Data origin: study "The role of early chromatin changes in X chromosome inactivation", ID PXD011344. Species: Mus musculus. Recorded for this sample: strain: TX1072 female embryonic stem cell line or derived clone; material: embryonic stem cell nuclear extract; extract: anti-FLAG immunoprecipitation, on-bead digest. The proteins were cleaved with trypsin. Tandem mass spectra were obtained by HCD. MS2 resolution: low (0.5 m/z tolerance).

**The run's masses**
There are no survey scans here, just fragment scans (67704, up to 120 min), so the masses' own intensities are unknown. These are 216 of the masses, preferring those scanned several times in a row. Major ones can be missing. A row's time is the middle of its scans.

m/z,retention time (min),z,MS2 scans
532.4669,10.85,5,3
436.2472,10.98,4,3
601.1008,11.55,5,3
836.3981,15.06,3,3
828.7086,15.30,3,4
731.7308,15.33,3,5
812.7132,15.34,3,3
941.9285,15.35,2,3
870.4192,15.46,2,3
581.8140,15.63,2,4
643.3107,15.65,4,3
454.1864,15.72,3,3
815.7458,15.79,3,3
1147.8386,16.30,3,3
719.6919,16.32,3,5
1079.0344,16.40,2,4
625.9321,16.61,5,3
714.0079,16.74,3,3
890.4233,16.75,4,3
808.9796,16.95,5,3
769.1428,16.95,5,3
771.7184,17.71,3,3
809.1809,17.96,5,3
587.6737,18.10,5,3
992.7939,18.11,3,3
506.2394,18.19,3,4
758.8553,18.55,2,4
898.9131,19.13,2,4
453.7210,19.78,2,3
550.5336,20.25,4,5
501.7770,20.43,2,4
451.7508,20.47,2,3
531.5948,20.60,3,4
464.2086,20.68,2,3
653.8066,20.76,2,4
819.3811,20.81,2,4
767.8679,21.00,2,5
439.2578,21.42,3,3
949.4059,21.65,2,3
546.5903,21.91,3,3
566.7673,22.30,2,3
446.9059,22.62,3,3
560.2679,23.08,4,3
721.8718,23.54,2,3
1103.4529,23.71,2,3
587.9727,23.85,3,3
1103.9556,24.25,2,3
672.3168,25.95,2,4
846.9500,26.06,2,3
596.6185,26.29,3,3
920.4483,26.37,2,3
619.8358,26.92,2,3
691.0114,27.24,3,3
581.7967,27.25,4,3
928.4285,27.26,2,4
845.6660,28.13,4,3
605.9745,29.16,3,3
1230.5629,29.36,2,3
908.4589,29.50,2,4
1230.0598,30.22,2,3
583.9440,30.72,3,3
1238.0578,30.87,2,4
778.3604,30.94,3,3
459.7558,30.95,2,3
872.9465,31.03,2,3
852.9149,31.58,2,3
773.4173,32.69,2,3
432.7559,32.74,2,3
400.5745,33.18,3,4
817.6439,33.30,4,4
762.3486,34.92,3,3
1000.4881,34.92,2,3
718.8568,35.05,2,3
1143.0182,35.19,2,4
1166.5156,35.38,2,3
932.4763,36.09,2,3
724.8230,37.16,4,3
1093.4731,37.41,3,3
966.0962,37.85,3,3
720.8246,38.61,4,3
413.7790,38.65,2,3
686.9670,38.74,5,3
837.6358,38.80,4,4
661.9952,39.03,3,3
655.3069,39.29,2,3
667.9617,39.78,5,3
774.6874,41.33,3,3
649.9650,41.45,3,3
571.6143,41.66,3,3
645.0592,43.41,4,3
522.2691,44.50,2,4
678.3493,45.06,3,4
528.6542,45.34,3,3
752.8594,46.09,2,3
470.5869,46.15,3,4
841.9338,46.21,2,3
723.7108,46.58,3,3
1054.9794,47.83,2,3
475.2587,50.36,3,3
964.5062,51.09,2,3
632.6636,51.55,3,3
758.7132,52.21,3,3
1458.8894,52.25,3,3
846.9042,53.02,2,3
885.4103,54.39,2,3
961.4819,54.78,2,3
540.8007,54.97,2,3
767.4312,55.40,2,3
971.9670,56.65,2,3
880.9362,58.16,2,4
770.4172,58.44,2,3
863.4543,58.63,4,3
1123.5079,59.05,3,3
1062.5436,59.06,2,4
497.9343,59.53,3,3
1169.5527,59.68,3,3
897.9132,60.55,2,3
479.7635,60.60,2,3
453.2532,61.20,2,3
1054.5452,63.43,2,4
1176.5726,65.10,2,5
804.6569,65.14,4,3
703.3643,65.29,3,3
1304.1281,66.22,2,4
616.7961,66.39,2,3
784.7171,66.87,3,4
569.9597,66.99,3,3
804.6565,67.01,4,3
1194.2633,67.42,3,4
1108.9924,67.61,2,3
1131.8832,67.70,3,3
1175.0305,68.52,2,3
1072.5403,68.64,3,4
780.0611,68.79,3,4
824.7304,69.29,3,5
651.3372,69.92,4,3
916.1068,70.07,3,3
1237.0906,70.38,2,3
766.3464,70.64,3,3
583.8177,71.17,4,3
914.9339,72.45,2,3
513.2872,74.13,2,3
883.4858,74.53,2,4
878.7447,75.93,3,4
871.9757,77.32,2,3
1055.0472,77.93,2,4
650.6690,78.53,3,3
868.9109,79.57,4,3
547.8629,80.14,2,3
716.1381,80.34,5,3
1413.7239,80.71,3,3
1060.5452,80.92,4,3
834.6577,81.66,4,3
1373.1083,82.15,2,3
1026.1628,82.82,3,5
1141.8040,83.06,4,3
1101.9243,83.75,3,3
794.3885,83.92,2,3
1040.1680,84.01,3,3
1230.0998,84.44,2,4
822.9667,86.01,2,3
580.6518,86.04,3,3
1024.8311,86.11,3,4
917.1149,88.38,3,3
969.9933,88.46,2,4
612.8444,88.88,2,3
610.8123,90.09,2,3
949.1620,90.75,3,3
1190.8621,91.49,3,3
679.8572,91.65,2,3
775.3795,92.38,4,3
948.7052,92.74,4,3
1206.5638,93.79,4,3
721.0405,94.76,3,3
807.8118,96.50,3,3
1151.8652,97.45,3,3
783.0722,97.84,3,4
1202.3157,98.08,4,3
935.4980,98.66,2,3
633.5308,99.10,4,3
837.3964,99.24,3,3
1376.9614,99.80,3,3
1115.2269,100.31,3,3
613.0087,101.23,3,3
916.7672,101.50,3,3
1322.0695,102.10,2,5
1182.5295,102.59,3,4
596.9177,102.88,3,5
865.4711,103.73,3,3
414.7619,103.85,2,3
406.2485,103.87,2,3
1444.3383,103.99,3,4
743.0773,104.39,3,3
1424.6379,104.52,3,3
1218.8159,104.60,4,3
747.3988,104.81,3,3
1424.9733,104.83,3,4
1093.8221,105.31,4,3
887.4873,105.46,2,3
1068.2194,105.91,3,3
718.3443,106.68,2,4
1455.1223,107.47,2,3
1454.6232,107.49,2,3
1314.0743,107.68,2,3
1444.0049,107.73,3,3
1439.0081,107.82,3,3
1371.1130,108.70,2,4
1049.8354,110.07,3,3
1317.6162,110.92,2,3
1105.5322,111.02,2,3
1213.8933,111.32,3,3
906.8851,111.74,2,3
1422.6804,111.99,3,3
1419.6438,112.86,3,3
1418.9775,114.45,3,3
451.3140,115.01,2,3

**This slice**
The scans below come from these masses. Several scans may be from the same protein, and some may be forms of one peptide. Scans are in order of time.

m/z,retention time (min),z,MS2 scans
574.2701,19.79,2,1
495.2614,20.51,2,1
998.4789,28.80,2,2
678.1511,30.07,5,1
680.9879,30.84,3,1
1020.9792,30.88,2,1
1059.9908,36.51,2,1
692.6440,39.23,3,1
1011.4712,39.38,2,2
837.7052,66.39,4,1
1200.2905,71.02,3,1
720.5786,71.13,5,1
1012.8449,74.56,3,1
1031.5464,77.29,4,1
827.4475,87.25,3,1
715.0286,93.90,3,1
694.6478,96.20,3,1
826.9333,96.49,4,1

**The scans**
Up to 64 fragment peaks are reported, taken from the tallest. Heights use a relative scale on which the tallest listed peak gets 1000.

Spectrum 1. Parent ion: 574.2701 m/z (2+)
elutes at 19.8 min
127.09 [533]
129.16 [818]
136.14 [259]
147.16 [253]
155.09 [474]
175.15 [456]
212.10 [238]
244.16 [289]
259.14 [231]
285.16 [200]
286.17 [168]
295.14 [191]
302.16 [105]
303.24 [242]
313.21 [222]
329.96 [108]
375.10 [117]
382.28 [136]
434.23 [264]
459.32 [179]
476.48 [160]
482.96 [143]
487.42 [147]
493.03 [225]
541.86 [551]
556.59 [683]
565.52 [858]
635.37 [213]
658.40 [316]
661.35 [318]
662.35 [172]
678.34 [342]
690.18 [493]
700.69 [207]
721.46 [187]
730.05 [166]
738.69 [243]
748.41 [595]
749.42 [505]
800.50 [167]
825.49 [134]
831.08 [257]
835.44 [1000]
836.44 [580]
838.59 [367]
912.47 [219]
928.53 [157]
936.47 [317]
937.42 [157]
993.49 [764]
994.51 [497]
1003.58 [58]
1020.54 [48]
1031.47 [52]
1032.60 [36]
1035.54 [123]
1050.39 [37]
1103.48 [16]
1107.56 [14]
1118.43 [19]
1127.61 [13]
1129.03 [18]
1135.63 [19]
Marked peaks:
ion	m/z
y6	835.44
precursor-H2O^2	565.52
y8	993.49
y5	748.41
y6 13C	836.44
a2	127.09
y8 13C	994.51
b2	155.09
y1	175.15
y7	936.47
y3	434.23
y2	303.24
b3	212.10
b4	313.21
a4 or y2-H2O	285.16
b4-H2O	295.14
y7 13C	937.42
b5-H2O	382.28
Likeliest peptide: GPGTSWQMQR
Estimated probability: 99%
From: Ubiquitin carboxyl-terminal hydrolase 53 (Usp53, P15975)

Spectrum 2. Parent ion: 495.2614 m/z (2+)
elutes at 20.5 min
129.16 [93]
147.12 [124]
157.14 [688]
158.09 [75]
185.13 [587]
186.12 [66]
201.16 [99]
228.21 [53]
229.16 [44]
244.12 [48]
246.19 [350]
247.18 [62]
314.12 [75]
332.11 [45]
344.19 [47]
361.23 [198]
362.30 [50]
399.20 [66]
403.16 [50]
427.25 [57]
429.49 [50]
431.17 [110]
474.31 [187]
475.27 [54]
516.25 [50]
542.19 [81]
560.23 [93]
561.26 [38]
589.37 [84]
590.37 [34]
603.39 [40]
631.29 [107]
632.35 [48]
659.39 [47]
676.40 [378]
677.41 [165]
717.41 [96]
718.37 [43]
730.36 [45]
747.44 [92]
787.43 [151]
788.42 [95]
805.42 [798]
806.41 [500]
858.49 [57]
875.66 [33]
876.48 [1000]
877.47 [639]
Marked peaks:
ion	m/z
y8	876.48
y7	805.42
a2	157.14
y8 13C	877.47
b2	185.13
y7 13C	806.41
y6	676.40
y2	246.19
y3	361.23
y4	474.31
y6 13C	677.41
y7-H2O	787.43
y1	147.12
y1-H2O	129.16
y5	589.37
b3	314.12
y8-H2O	858.49
y4 13C	475.27
y2-H2O	228.21
y7^2	403.16
b5	516.25
y3 13C	362.30
y6-NH3	659.39
y3-NH3	344.19
y5 13C	590.37
Likeliest peptide: IAESDIDVK
Estimated probability: 99%
From: Pleckstrin homology domain-containing family A member 7 (Plekha7, Q3UIL6)

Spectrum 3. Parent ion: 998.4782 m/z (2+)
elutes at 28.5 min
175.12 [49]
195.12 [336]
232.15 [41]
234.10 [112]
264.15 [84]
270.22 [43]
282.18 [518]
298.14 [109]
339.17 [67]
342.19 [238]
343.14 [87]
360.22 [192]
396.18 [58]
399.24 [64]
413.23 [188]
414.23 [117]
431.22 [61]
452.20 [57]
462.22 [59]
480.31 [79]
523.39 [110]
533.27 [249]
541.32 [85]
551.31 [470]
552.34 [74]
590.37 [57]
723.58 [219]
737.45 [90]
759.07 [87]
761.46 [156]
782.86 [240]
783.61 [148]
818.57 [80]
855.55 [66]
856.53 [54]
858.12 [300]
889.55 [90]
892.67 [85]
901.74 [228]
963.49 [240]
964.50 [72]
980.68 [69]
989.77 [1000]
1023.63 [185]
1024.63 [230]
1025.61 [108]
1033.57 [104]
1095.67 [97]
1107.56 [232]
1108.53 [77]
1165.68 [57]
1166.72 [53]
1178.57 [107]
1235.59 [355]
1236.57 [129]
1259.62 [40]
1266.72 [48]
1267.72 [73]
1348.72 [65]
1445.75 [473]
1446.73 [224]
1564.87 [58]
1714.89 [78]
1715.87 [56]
Marked peaks:
ion	m/z
precursor-H2O^2	989.77
b3	282.18
y14	1445.75
b6	551.31
y12	1235.59
b2	195.12
y17^2	858.12
b6-H2O	533.27
y8	963.49
y3-H2O	342.19
y10	1107.56
y18^2	901.74
y14 13C	1446.73
y14^2	723.58
y3	360.22
b8	761.46
y12 13C	1236.57
a6	523.39
y11	1178.57
b12	1033.57
y6	737.45
b10	889.55
y15^2	759.07
y18-H2O^2	892.67
b3-H2O	264.15
b9	818.57
b5	480.31
y17	1714.89
y10 13C	1108.53
b6 13C	552.34
y8 13C	964.50
y13	1348.72
b5-H2O	462.22
y5	590.37
a5	452.20
y17 13C	1715.87
y1	175.12
y2	232.15
b14	1259.62
Likeliest peptide: HGSPTAPIGAGSPEFTEQGR
Estimated probability: 99%
From: Pleckstrin homology domain-containing family A member 7 (Plekha7, Q3UIL6)

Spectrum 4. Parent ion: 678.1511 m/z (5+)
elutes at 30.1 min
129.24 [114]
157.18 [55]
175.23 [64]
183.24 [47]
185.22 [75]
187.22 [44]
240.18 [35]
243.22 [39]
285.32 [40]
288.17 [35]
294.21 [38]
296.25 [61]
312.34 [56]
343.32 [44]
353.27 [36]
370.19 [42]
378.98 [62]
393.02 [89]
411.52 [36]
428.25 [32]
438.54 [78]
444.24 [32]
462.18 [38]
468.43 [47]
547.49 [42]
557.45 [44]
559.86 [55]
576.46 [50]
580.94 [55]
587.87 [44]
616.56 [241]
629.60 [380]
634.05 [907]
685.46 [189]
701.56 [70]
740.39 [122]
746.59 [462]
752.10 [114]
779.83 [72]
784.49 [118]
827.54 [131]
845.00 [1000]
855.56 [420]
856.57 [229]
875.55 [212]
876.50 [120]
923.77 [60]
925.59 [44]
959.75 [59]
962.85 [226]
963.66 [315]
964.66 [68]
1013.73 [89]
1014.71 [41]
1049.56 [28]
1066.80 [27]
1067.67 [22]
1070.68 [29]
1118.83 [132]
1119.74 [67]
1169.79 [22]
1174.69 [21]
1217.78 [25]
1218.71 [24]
Marked peaks:
ion	m/z
b8	855.56
b8 13C	856.57
y18^2	962.85
b6	685.46
y21^2	1118.83
a8	827.54
b7	784.49
y14^2 or b22-H2O^3	752.10
y19^2	1013.73
b7^2	393.02
y13^2	701.56
y1	175.23
y1-H2O	157.18
b6^2	343.32
b10	1049.56
y23^2	1217.78
Likeliest peptide: LRGTQEVAPPTPLTPTSHTANTSPRPVSGMER via the M+1 peak
Estimated probability: 85%
From: Casein kinase I isoform delta (Csnk1d, Q9DC28)

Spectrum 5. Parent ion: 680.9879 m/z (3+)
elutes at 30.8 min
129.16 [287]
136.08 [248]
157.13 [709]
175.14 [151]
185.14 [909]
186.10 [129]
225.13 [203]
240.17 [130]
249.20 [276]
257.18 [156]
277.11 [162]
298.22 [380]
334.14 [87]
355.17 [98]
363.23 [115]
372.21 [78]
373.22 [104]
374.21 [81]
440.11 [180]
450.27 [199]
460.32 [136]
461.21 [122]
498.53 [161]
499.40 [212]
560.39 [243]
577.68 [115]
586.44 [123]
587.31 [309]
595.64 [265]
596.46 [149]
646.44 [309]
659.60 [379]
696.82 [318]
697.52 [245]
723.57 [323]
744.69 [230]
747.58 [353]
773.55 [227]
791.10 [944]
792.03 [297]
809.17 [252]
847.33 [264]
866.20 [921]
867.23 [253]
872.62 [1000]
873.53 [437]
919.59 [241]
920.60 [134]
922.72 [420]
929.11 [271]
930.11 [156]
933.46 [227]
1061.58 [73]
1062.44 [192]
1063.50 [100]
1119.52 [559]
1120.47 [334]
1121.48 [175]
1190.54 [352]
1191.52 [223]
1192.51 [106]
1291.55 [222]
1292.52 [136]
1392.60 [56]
Marked peaks:
ion	m/z
y16^2	872.62
y15^2	791.10
b2	185.14
a2 or y1-H2O	157.13
y10	1119.52
b3	298.22
y14^2	747.58
y11	1190.54
y10 13C	1120.47
y13^2	696.82
y5	587.31
y12^2	646.44
y17^2	929.11
y11^2	595.64
y7	847.33
imm. Y	136.08
y10^2	560.39
y11 13C	1191.52
y12	1291.55
y4	450.27
y9	1062.44
y1	175.14
y12 13C	1292.52
y3	363.23
y9 13C	1063.50
y9^3	355.17
y13	1392.60
Likeliest peptide: ALIYSTTTAGSQMEHSGMR
Estimated probability: 99%
From: Pleckstrin homology domain-containing family A member 7 (Plekha7, Q3UIL6)

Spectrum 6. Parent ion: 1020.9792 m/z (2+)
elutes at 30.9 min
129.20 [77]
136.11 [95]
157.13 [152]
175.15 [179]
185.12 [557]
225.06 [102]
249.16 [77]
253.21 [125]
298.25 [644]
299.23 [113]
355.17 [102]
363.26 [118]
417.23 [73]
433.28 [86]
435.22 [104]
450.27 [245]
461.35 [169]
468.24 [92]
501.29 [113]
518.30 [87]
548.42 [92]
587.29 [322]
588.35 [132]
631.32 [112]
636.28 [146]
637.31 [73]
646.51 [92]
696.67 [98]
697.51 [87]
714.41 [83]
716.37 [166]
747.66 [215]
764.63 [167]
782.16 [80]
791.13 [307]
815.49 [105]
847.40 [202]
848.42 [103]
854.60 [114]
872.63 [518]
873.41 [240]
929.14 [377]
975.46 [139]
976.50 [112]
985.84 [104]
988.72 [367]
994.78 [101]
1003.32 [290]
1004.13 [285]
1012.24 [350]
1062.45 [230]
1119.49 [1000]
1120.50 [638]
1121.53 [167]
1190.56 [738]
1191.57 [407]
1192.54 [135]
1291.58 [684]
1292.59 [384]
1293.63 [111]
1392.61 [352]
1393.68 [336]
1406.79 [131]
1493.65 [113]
The same neutral mass as scan 5, in a different charge state and at about the same time. Recurring here: that scan's y10, y11, y12, y12^2, y13, y15^2, y16^2 and y17^2.
Marked peaks:
ion	m/z
y10	1119.49
y11	1190.56
y12	1291.58
b3	298.25
y10 13C	1120.50
b2	185.12
y16^2	872.63
y11 13C	1191.57
y12 13C	1292.59
y17^2	929.14
y13	1392.61
precursor-H2O^2	1012.24
y13 13C	1393.68
y5	587.29
y15^2	791.13
y4	450.27
y9	1062.45
y7	847.40
y1	175.15
b4	461.35
y6	716.37
a2 or y1-H2O	157.13
y8	975.46
y5 13C	588.35
y3	363.26
y14	1493.65
b6-H2O	631.32
y7 13C	848.42
imm. Y	136.11
b5	548.42
y12^2	646.51
a4	433.28
y15-H2O^2	782.16
Likeliest peptide: ALIYSTTTAGSQMEHSGMR
Estimated probability: 99%
From: Pleckstrin homology domain-containing family A member 7 (Plekha7, Q3UIL6)

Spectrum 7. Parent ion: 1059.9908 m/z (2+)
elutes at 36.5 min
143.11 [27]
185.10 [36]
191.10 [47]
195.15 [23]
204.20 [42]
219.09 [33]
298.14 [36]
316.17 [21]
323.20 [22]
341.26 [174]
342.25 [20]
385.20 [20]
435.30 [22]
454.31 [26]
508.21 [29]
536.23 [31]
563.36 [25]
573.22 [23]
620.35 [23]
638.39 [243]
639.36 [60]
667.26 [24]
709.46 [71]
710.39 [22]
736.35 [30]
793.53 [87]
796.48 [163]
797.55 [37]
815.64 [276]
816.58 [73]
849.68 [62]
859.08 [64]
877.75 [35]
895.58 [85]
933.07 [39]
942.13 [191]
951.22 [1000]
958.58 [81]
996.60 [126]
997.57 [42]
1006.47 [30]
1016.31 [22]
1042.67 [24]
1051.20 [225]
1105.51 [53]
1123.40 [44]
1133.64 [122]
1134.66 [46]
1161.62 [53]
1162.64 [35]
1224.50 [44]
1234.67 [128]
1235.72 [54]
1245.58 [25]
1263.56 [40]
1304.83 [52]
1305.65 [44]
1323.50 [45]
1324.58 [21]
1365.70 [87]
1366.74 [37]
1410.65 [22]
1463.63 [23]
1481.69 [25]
Marked peaks:
ion	m/z
y18^2	951.22
y6	638.39
precursor-H2O^2	1051.20
y18-H2O^2	942.13
y3	341.26
y8	796.48
y12	1234.67
y10	996.60
y11	1133.64
y13	1365.70
y15^2	793.53
y9	895.58
b18^2	958.58
y7	709.46
y16^2	859.08
y6 13C	639.36
y12 13C	1235.72
b10-H2O	1105.51
a2	191.10
y11 13C	1134.66
b12	1323.50
b10	1123.40
b11	1224.50
y2	204.20
y10 13C	997.57
y8 13C	797.55
y13 13C	1366.74
b3-H2O	298.14
b2	219.09
b7-H2O	736.35
y4	454.31
a6	563.36
b14	1481.69
b6-H2O	573.22
b14-H2O	1463.63
y6-H2O	620.35
y7 13C	710.39
b13	1410.65
y3-H2O	323.20
b3	316.17
b12 13C	1324.58
b4-H2O	385.20
Likeliest peptide: SMPSMGYMTHTVSAPSLHGK
Estimated probability: 99%
From: Pleckstrin homology domain-containing family A member 7 (Plekha7, Q3UIL6)

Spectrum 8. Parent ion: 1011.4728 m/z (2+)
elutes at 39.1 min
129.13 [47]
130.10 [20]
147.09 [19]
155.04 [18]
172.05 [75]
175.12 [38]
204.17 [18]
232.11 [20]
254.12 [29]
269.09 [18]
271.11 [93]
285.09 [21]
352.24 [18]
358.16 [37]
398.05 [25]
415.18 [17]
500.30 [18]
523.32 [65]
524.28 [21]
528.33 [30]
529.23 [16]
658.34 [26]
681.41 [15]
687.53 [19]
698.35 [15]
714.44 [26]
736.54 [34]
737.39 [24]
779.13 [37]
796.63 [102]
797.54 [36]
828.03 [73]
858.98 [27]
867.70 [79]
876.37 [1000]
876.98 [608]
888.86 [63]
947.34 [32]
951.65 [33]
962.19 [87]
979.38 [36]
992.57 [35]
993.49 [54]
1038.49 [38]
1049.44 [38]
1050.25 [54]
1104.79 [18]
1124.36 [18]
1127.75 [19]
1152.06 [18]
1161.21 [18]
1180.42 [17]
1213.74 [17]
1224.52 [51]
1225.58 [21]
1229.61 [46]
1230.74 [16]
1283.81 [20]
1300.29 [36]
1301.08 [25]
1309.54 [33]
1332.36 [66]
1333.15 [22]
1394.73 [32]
Marked peaks:
ion	m/z
y16^2	876.37
b3	271.11
b2	172.05
y15^2	828.03
y4	523.32
y11	1224.52
y9	1038.49
y1	175.12
y13	1394.73
b3-NH3	254.12
y11 13C	1225.58
y2-H2O	285.09
y4 13C	524.28
b2-NH3	155.04
Likeliest peptide: NGVPPYGLGEQNGTN(deam)GYQR
Estimated probability: 75%
Also possible: NGVPPYGLGEQN(deam)GTNGYQR (10%); NGVPPYGLGEQNGTNGYQ(deam)R (5%)
Same sequence; the site is what is uncertain.
From: Pleckstrin homology domain-containing family A member 7 (Plekha7, Q3UIL6)

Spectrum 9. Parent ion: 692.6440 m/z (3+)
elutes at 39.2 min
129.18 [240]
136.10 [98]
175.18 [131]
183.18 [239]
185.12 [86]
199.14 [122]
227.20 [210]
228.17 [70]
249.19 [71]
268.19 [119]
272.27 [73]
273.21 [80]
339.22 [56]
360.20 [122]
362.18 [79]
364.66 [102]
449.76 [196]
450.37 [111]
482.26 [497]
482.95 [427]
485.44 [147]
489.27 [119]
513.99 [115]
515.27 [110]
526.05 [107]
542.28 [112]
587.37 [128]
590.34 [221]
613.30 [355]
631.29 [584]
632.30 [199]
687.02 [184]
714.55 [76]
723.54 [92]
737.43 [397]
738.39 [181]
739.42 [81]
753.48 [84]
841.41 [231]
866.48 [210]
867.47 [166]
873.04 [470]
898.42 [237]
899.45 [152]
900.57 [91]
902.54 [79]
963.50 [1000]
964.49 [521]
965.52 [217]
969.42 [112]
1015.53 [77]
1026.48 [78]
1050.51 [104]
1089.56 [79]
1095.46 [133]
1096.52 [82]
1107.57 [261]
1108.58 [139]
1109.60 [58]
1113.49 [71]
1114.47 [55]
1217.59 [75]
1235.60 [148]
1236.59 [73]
Against scan 3, the neutral mass is about 79.97 Da heavier. Recurring here: scan 3's y1, y3, y5, y6, y8, y10, y12 and y14^2. Moved by the same mass: that scan's b3 to 362.18, b6 to 631.29, b8 to 841.41, b9 to 898.42, b10 to 969.42.
Marked peaks:
ion	m/z
y8	963.50
b6	631.29
y8 13C	964.49
y8^2	482.26
y6	737.43
b6-H2O	613.30
y10	1107.57
b9	898.42
b8	841.41
y5	590.34
y7	866.48
b6 13C	632.30
b9^2	449.76
precursor-H2O^3	687.02
y6 13C	738.39
b9 13C	899.45
y12	1235.60
b10^2	485.44
y10 13C	1108.58
y1	175.18
y3	360.20
y4	489.27
b11^2	513.99
b5-H2O	542.28
b10	969.42
y9^2	526.05
y9	1050.51
b7^2	364.66
y14^2	723.54
y10-H2O	1089.56
b3	362.18
b19-H3PO4^2	902.54
b11	1026.48
b12-H3PO4	1015.53
y14-H2O^2	714.55
y12-H2O	1217.59
y12 13C	1236.59
b12	1113.49
b12 13C	1114.47
Likeliest peptide: HGS(ph)PTAPIGAGSPEFTEQGR
Estimated probability: 95%
From: Pleckstrin homology domain-containing family A member 7 (Plekha7, Q3UIL6)

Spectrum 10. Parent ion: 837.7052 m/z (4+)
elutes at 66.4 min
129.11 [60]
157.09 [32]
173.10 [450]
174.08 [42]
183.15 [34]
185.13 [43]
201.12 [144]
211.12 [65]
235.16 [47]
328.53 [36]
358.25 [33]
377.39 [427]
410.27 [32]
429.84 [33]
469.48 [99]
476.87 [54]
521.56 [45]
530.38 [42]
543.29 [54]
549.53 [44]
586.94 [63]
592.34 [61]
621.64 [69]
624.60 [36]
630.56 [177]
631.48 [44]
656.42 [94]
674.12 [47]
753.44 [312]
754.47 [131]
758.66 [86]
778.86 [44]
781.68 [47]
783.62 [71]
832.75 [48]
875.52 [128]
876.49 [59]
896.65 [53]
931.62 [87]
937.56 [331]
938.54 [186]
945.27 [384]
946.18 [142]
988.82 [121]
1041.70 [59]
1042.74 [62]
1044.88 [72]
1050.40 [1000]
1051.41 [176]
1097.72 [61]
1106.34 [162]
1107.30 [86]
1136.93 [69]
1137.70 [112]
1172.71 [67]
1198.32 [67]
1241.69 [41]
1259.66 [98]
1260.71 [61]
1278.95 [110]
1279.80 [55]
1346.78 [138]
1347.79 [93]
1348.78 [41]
Marked peaks:
ion	m/z
b20^2	1050.40
a2	173.10
y7^2	377.39
y18^2	945.27
y9	937.56
y7	753.44
y9 13C	938.54
b12^2 or y18^3	630.56
b2	201.12
y13	1346.78
y7 13C	754.47
y19^2	988.82
y25^2	1278.95
y9^2	469.48
b12	1259.66
y6	656.42
y13 13C	1347.79
y22^3	758.66
b11	1172.71
b11^2	586.94
b12 13C	1260.71
y17^2	896.65
b15^2	778.86
a5	530.38
b12-H2O	1241.69
b2-H2O	183.15
y1-H2O	157.09
Likeliest peptide: TVPLFPHPSVPSLSPTESKPALQPSPPTSPVR
Estimated probability: 90%
From: Pleckstrin homology domain-containing family A member 7 (Plekha7, Q3UIL6)

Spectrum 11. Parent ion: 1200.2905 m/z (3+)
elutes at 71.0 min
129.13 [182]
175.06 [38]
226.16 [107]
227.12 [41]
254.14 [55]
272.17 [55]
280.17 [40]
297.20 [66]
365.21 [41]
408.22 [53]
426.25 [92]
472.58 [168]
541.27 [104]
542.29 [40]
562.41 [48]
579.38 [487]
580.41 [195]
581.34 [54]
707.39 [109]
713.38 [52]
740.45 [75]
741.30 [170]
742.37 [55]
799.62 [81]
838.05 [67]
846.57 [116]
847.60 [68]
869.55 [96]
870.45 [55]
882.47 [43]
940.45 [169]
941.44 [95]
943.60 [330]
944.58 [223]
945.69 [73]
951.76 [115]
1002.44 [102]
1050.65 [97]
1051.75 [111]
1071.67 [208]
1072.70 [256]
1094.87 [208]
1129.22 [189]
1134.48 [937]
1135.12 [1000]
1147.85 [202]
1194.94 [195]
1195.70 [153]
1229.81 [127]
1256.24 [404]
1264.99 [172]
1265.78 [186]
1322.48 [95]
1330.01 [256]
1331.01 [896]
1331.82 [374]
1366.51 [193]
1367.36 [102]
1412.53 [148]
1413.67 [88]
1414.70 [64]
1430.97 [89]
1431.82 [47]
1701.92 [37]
Marked peaks:
ion	m/z
b11	1134.48
y5	579.38
y9	943.60
y24^2	1330.01
y9 13C	944.58
y10	1071.67
y5 13C	580.41
b23^2	1264.99
b9	940.45
y9^2	472.58
y8	846.57
b19^2	1050.65
b8	869.55
b9 13C	941.44
b15^2	799.62
b7	740.45
y8 13C	847.60
b3	297.20
b8 13C	870.45
y2	272.17
y2-H2O	254.14
b4-NH3	408.22
y5-NH3	562.41
b3-NH3	280.17
y1	175.06
Likeliest peptide: AKPQAEDEAPPRPPLPELYSPEDQPPAVPPLPR
Estimated probability: 90%
From: Pleckstrin homology domain-containing family A member 7 (Plekha7, Q3UIL6)

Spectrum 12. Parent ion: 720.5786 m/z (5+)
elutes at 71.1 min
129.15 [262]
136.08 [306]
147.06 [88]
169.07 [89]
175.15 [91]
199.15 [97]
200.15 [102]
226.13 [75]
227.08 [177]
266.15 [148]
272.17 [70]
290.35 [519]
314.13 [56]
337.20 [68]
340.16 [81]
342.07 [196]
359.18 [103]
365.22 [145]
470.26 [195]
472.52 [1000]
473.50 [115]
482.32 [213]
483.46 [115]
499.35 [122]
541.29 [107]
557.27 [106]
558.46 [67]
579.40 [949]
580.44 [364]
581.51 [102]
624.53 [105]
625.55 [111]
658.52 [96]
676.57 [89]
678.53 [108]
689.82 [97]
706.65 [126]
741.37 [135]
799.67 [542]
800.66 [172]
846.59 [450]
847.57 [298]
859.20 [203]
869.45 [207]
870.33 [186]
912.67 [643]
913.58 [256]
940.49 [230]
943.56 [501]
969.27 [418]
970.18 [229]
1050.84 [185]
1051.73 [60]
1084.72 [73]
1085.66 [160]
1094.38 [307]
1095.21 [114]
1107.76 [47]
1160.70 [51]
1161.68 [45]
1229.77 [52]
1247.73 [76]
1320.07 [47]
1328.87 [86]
The same neutral mass as scan 11, in a different charge state and at about the same time. The peaks in common include scan 11's b15^2, b19^2, y1, y2, y5, y8, y9 and y9^2.
Marked peaks:
ion	m/z
y9^2	472.52
y5	579.40
b17^2	912.67
b15^2	799.67
y5^2	290.35
y9	943.56
y8	846.59
b18^2	969.27
y5 13C	580.44
b20^2	1094.38
imm. Y	136.08
y8 13C	847.57
b9	940.49
y4	482.32
b8	869.45
b19^2	1050.84
y6	678.53
b2	200.15
y12^2	658.52
y1	175.15
b24^2	1328.87
y2	272.17
Likeliest peptide: AKPQAEDEAPPRPPLPELYSPEDQPPAVPPLPR
Estimated probability: 99%
From: Pleckstrin homology domain-containing family A member 7 (Plekha7, Q3UIL6)

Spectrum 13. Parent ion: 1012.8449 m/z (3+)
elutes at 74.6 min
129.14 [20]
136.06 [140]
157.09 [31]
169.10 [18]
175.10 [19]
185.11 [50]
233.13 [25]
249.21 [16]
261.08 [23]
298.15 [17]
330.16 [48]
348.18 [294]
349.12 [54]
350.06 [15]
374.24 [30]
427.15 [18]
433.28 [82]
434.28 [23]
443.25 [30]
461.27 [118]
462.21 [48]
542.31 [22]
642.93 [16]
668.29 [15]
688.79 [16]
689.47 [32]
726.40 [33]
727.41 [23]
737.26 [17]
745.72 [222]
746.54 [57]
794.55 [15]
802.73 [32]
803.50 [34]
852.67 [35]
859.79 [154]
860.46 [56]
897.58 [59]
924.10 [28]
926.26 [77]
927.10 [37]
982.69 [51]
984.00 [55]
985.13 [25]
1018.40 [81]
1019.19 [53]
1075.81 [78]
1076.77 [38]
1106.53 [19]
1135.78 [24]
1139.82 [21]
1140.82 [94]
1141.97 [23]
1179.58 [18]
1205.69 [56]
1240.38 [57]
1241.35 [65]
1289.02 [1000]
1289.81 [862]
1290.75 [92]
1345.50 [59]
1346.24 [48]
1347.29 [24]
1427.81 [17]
Marked peaks:
ion	m/z
y24^2	1289.02
b3	348.18
y14^2	745.72
y24^3	859.79
imm. Y	136.06
b4	461.27
a4	433.28
y19^2	1018.40
y20^2	1075.81
y17^2	926.26
y25^2	1345.50
y23^2	1240.38
y11-NH3	1205.69
y27^3	984.00
y18^2	982.69
b2	185.11
b3-H2O	330.16
b4 13C	462.21
y16^2	852.67
b4-H2O	443.25
y1	175.10
Likeliest peptide: SPYLPAEEDALFVDLPGGPRGQQAQPQR
Estimated probability: 99%
From: Pleckstrin homology domain-containing family A member 7 (Plekha7, Q3UIL6)

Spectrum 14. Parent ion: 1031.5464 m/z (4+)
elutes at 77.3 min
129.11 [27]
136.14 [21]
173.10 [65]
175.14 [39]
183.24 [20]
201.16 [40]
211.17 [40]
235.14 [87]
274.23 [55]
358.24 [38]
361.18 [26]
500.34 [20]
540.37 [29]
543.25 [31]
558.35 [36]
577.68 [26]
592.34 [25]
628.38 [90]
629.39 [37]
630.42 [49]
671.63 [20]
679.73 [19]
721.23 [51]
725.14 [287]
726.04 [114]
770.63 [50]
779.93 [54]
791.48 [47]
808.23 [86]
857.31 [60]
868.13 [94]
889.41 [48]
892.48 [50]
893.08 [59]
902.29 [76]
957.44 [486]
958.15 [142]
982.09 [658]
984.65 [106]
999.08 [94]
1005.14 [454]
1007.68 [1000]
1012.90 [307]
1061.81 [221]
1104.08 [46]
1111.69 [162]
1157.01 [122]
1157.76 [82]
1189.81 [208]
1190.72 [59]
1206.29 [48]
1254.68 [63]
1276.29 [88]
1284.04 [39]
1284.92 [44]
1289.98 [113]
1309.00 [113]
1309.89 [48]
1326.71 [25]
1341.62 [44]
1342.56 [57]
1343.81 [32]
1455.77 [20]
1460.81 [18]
Marked peaks:
ion	m/z
b27^3	957.44
y19-H3PO4^2 or y18^2	1012.90
y13^2	725.14
y19^2	1061.81
y31^3	1111.69
y32^3 or y33-H3PO4^3	1157.01
y35^3	1276.29
y15-H3PO4^2 or y14^2	808.23
a2	173.10
y2	274.23
y21^3	779.93
b12^2	630.42
b23^2	1206.29
b8	889.41
y37^3	1341.62
b2	201.16
y1	175.14
b5	558.35
b5-H2O	540.37
b2-H2O	183.24
Likeliest peptide: TVPLFPHPSVPSLSPTESKPALQPS(ph)PPTSPVRTPLEVR
Estimated probability: 85%
Also possible: TVPLFPHPSVPSLSPTESKPALQPSPPTS(ph)PVRTPLEVR (5%)
Same sequence; the site is what is uncertain.
From: Pleckstrin homology domain-containing family A member 7 (Plekha7, Q3UIL6)

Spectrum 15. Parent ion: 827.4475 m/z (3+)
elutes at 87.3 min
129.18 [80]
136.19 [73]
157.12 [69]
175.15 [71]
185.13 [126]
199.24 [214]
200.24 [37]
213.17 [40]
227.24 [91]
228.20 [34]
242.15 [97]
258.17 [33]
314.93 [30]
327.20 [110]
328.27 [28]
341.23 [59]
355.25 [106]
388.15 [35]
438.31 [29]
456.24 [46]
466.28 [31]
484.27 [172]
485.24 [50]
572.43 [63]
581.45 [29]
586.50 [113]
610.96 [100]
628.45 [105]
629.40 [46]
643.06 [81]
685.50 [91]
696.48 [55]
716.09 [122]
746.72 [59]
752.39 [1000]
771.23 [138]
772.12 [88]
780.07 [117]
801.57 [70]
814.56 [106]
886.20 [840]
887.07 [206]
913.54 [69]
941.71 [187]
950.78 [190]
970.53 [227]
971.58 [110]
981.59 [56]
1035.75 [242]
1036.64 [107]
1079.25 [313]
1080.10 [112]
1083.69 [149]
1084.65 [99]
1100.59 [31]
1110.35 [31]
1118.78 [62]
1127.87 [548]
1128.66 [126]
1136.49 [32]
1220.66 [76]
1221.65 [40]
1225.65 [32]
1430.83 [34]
Marked peaks:
ion	m/z
y21^3	752.39
y16^2	886.20
y21^2	1127.87
y20^2	1079.25
y19^2	1035.75
y9	970.53
a2	199.24
y17^2	950.78
y17-H2O^2	941.71
y10	1083.69
y14-H2O^2	771.23
y13^2	716.09
y14^2	780.07
y9 13C	971.58
y7	814.56
y5	628.45
y11^2	610.96
y10 13C	1084.65
b2	227.24
y6	685.50
y11	1220.66
y1	175.15
y8	913.54
y1-H2O	157.12
y21-H2O^2	1118.78
y5 13C	629.40
y11 13C	1221.65
y13	1430.83
y5^2	314.93
b6	581.45
Likeliest peptide: LLPSGLEPDQPLHLGVEGGPLWR
Estimated probability: 99%
From: Centrosomal protein of 68 kDa (Cep68, Q8C0D9)

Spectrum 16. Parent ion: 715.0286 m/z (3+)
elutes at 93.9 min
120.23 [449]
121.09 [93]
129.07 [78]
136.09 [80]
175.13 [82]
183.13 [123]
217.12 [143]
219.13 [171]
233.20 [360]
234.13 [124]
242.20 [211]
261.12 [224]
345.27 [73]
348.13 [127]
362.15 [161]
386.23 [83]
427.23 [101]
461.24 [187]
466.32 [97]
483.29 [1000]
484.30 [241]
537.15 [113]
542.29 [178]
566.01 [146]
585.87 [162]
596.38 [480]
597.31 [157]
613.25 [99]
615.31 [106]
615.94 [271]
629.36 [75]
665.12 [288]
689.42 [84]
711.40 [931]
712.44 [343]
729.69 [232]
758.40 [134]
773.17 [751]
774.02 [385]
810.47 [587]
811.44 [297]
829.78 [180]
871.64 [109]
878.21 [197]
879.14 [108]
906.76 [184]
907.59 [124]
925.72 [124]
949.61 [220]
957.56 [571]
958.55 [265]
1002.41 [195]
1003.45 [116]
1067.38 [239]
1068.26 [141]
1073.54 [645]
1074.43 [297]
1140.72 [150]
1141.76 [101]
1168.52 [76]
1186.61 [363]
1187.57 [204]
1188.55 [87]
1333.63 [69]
Compared with scan 13, the neutral mass is about 893.45 Da lighter. Shared peaks include that scan's b3, b4 and y1.
Marked peaks:
ion	m/z
y5	483.29
y7	711.40
b10	1073.54
y8	810.47
y9	957.56
y6	596.38
imm. F	120.23
b11	1186.61
y7 13C	712.44
y8 13C	811.44
b10 13C	1074.43
y9 13C	958.55
y5 13C	484.30
y5^2	242.20
b11 13C	1187.57
b9	1002.41
b4	461.24
y6 13C	597.31
b7	758.40
b3	348.13
b9 13C	1003.45
b10^2	537.15
y5-NH3	466.32
y4	386.23
y1	175.13
imm. Y	136.09
b11-H2O	1168.52
b6	629.36
b12	1333.63
Likeliest peptide: SPYLPAEEDALFVDLPGGPR
Estimated probability: 99%
From: Pleckstrin homology domain-containing family A member 7 (Plekha7, Q3UIL6)

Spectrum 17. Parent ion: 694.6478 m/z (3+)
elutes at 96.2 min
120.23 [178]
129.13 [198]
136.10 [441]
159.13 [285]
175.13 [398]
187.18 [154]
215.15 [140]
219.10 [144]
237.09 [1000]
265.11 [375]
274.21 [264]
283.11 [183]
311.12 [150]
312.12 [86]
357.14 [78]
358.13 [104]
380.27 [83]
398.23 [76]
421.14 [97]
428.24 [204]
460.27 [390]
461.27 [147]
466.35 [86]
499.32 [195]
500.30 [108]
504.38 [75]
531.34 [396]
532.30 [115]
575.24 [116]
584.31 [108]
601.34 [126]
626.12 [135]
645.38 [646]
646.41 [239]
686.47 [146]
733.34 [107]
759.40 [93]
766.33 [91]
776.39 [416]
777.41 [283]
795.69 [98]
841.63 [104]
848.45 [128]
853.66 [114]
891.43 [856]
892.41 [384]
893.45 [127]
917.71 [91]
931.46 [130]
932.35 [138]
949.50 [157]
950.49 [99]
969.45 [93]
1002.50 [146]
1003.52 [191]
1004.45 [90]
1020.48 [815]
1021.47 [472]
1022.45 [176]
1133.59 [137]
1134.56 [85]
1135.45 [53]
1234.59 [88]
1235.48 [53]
Marked peaks:
ion	m/z
a2	237.09
y7	891.43
y8	1020.48
y5	645.38
y8 13C	1021.47
imm. Y	136.10
y6	776.39
y1	175.13
y4	531.34
y3	460.27
y7 13C	892.41
b2	265.11
imm. W	159.13
y2	274.21
y5 13C	646.41
b3	428.24
imm. F	120.23
b8	949.50
y3 13C	461.27
y8-H2O	1002.50
y9	1133.59
b7	848.45
b4	575.24
y4 13C	532.30
b6	733.34
b8 13C	950.49
y6-NH3	759.40
y10	1234.59
b8-H2O^2	466.35
y9 13C	1134.56
y10 13C	1235.48
Likeliest peptide: TYYFSADTLEDMNAWVR
Estimated probability: 99%
From: Pleckstrin homology domain-containing family A member 7 (Plekha7, Q3UIL6)

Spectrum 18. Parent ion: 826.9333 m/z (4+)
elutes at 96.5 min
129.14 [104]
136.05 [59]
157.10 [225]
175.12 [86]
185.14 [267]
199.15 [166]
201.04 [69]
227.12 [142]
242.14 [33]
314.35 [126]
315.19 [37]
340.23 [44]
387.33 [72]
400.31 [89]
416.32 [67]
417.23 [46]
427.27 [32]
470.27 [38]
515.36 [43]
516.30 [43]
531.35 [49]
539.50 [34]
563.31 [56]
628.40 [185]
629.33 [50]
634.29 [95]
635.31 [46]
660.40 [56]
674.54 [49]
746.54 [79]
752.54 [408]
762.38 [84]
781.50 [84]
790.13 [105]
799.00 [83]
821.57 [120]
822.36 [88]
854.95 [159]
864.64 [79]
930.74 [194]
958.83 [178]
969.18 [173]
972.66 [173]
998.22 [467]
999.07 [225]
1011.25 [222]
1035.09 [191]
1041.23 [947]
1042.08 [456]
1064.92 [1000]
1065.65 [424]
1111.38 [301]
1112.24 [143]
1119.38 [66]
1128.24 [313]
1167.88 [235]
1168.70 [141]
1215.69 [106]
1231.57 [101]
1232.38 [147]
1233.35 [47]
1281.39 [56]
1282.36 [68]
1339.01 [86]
Marked peaks:
ion	m/z
y27^3	1064.92
y26^3	1041.23
y25^3	998.22
y18^2	1111.38
b2	185.14
y19^2	1167.88
a2 or y1-H2O	157.10
y16^2	1011.25
y23^3	930.74
y24^3	969.18
b3	314.35
y13^2 or y20^3	821.57
y20^2	1231.57
y22^2	1339.01
y1	175.12
y6^2	387.33
y3	416.32
y21^2	1281.39
y5	660.40
y4	531.35
y16^3	674.54
Likeliest peptide: IAESDIDVKLSIFCEQDRILQDLEDKIR
Estimated probability: 99%
From: Pleckstrin homology domain-containing family A member 7 (Plekha7, Q3UIL6)

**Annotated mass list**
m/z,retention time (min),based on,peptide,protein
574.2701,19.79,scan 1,GPGTSWQMQR,Usp53
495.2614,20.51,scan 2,IAESDIDVK,Plekha7
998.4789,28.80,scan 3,HGSPTAPIGAGSPEFTEQGR,Plekha7
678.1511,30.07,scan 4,LRGTQEVAPPTPLTPTSHTANTSPRPVSGMER via the M+1 peak,Csnk1d
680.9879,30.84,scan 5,ALIYSTTTAGSQMEHSGMR,Plekha7
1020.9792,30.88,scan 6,ALIYSTTTAGSQMEHSGMR,Plekha7
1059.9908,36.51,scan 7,SMPSMGYMTHTVSAPSLHGK,Plekha7
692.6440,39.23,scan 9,HGS(ph)PTAPIGAGSPEFTEQGR,Plekha7
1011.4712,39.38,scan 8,NGVPPYGLGEQNGTN(deam)GYQR (site uncertain),Plekha7
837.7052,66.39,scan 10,TVPLFPHPSVPSLSPTESKPALQPSPPTSPVR,Plekha7
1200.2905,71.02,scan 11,AKPQAEDEAPPRPPLPELYSPEDQPPAVPPLPR,Plekha7
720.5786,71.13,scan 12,AKPQAEDEAPPRPPLPELYSPEDQPPAVPPLPR,Plekha7
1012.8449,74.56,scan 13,SPYLPAEEDALFVDLPGGPRGQQAQPQR,Plekha7
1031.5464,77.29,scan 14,TVPLFPHPSVPSLSPTESKPALQPS(ph)PPTSPVRTPLEVR (site uncertain),Plekha7
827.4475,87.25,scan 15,LLPSGLEPDQPLHLGVEGGPLWR,Cep68
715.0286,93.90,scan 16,SPYLPAEEDALFVDLPGGPR,Plekha7
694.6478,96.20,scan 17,TYYFSADTLEDMNAWVR,Plekha7
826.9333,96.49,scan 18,IAESDIDVKLSIFCEQDRILQDLEDKIR,Plekha7

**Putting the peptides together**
- Scans 2, 3, 5, 6, 7, 8, 9, 10, 11, 12, 13, 14, 16, 17 and 18: 12 peptides of Pleckstrin homology domain-containing family A member 7 (Plekha7, Q3UIL6). These scans cover residues 239-274, 362-389, 393-411, 531-550, 628-647, 683-710, 840-877 and 908-940 of its 1118 residues.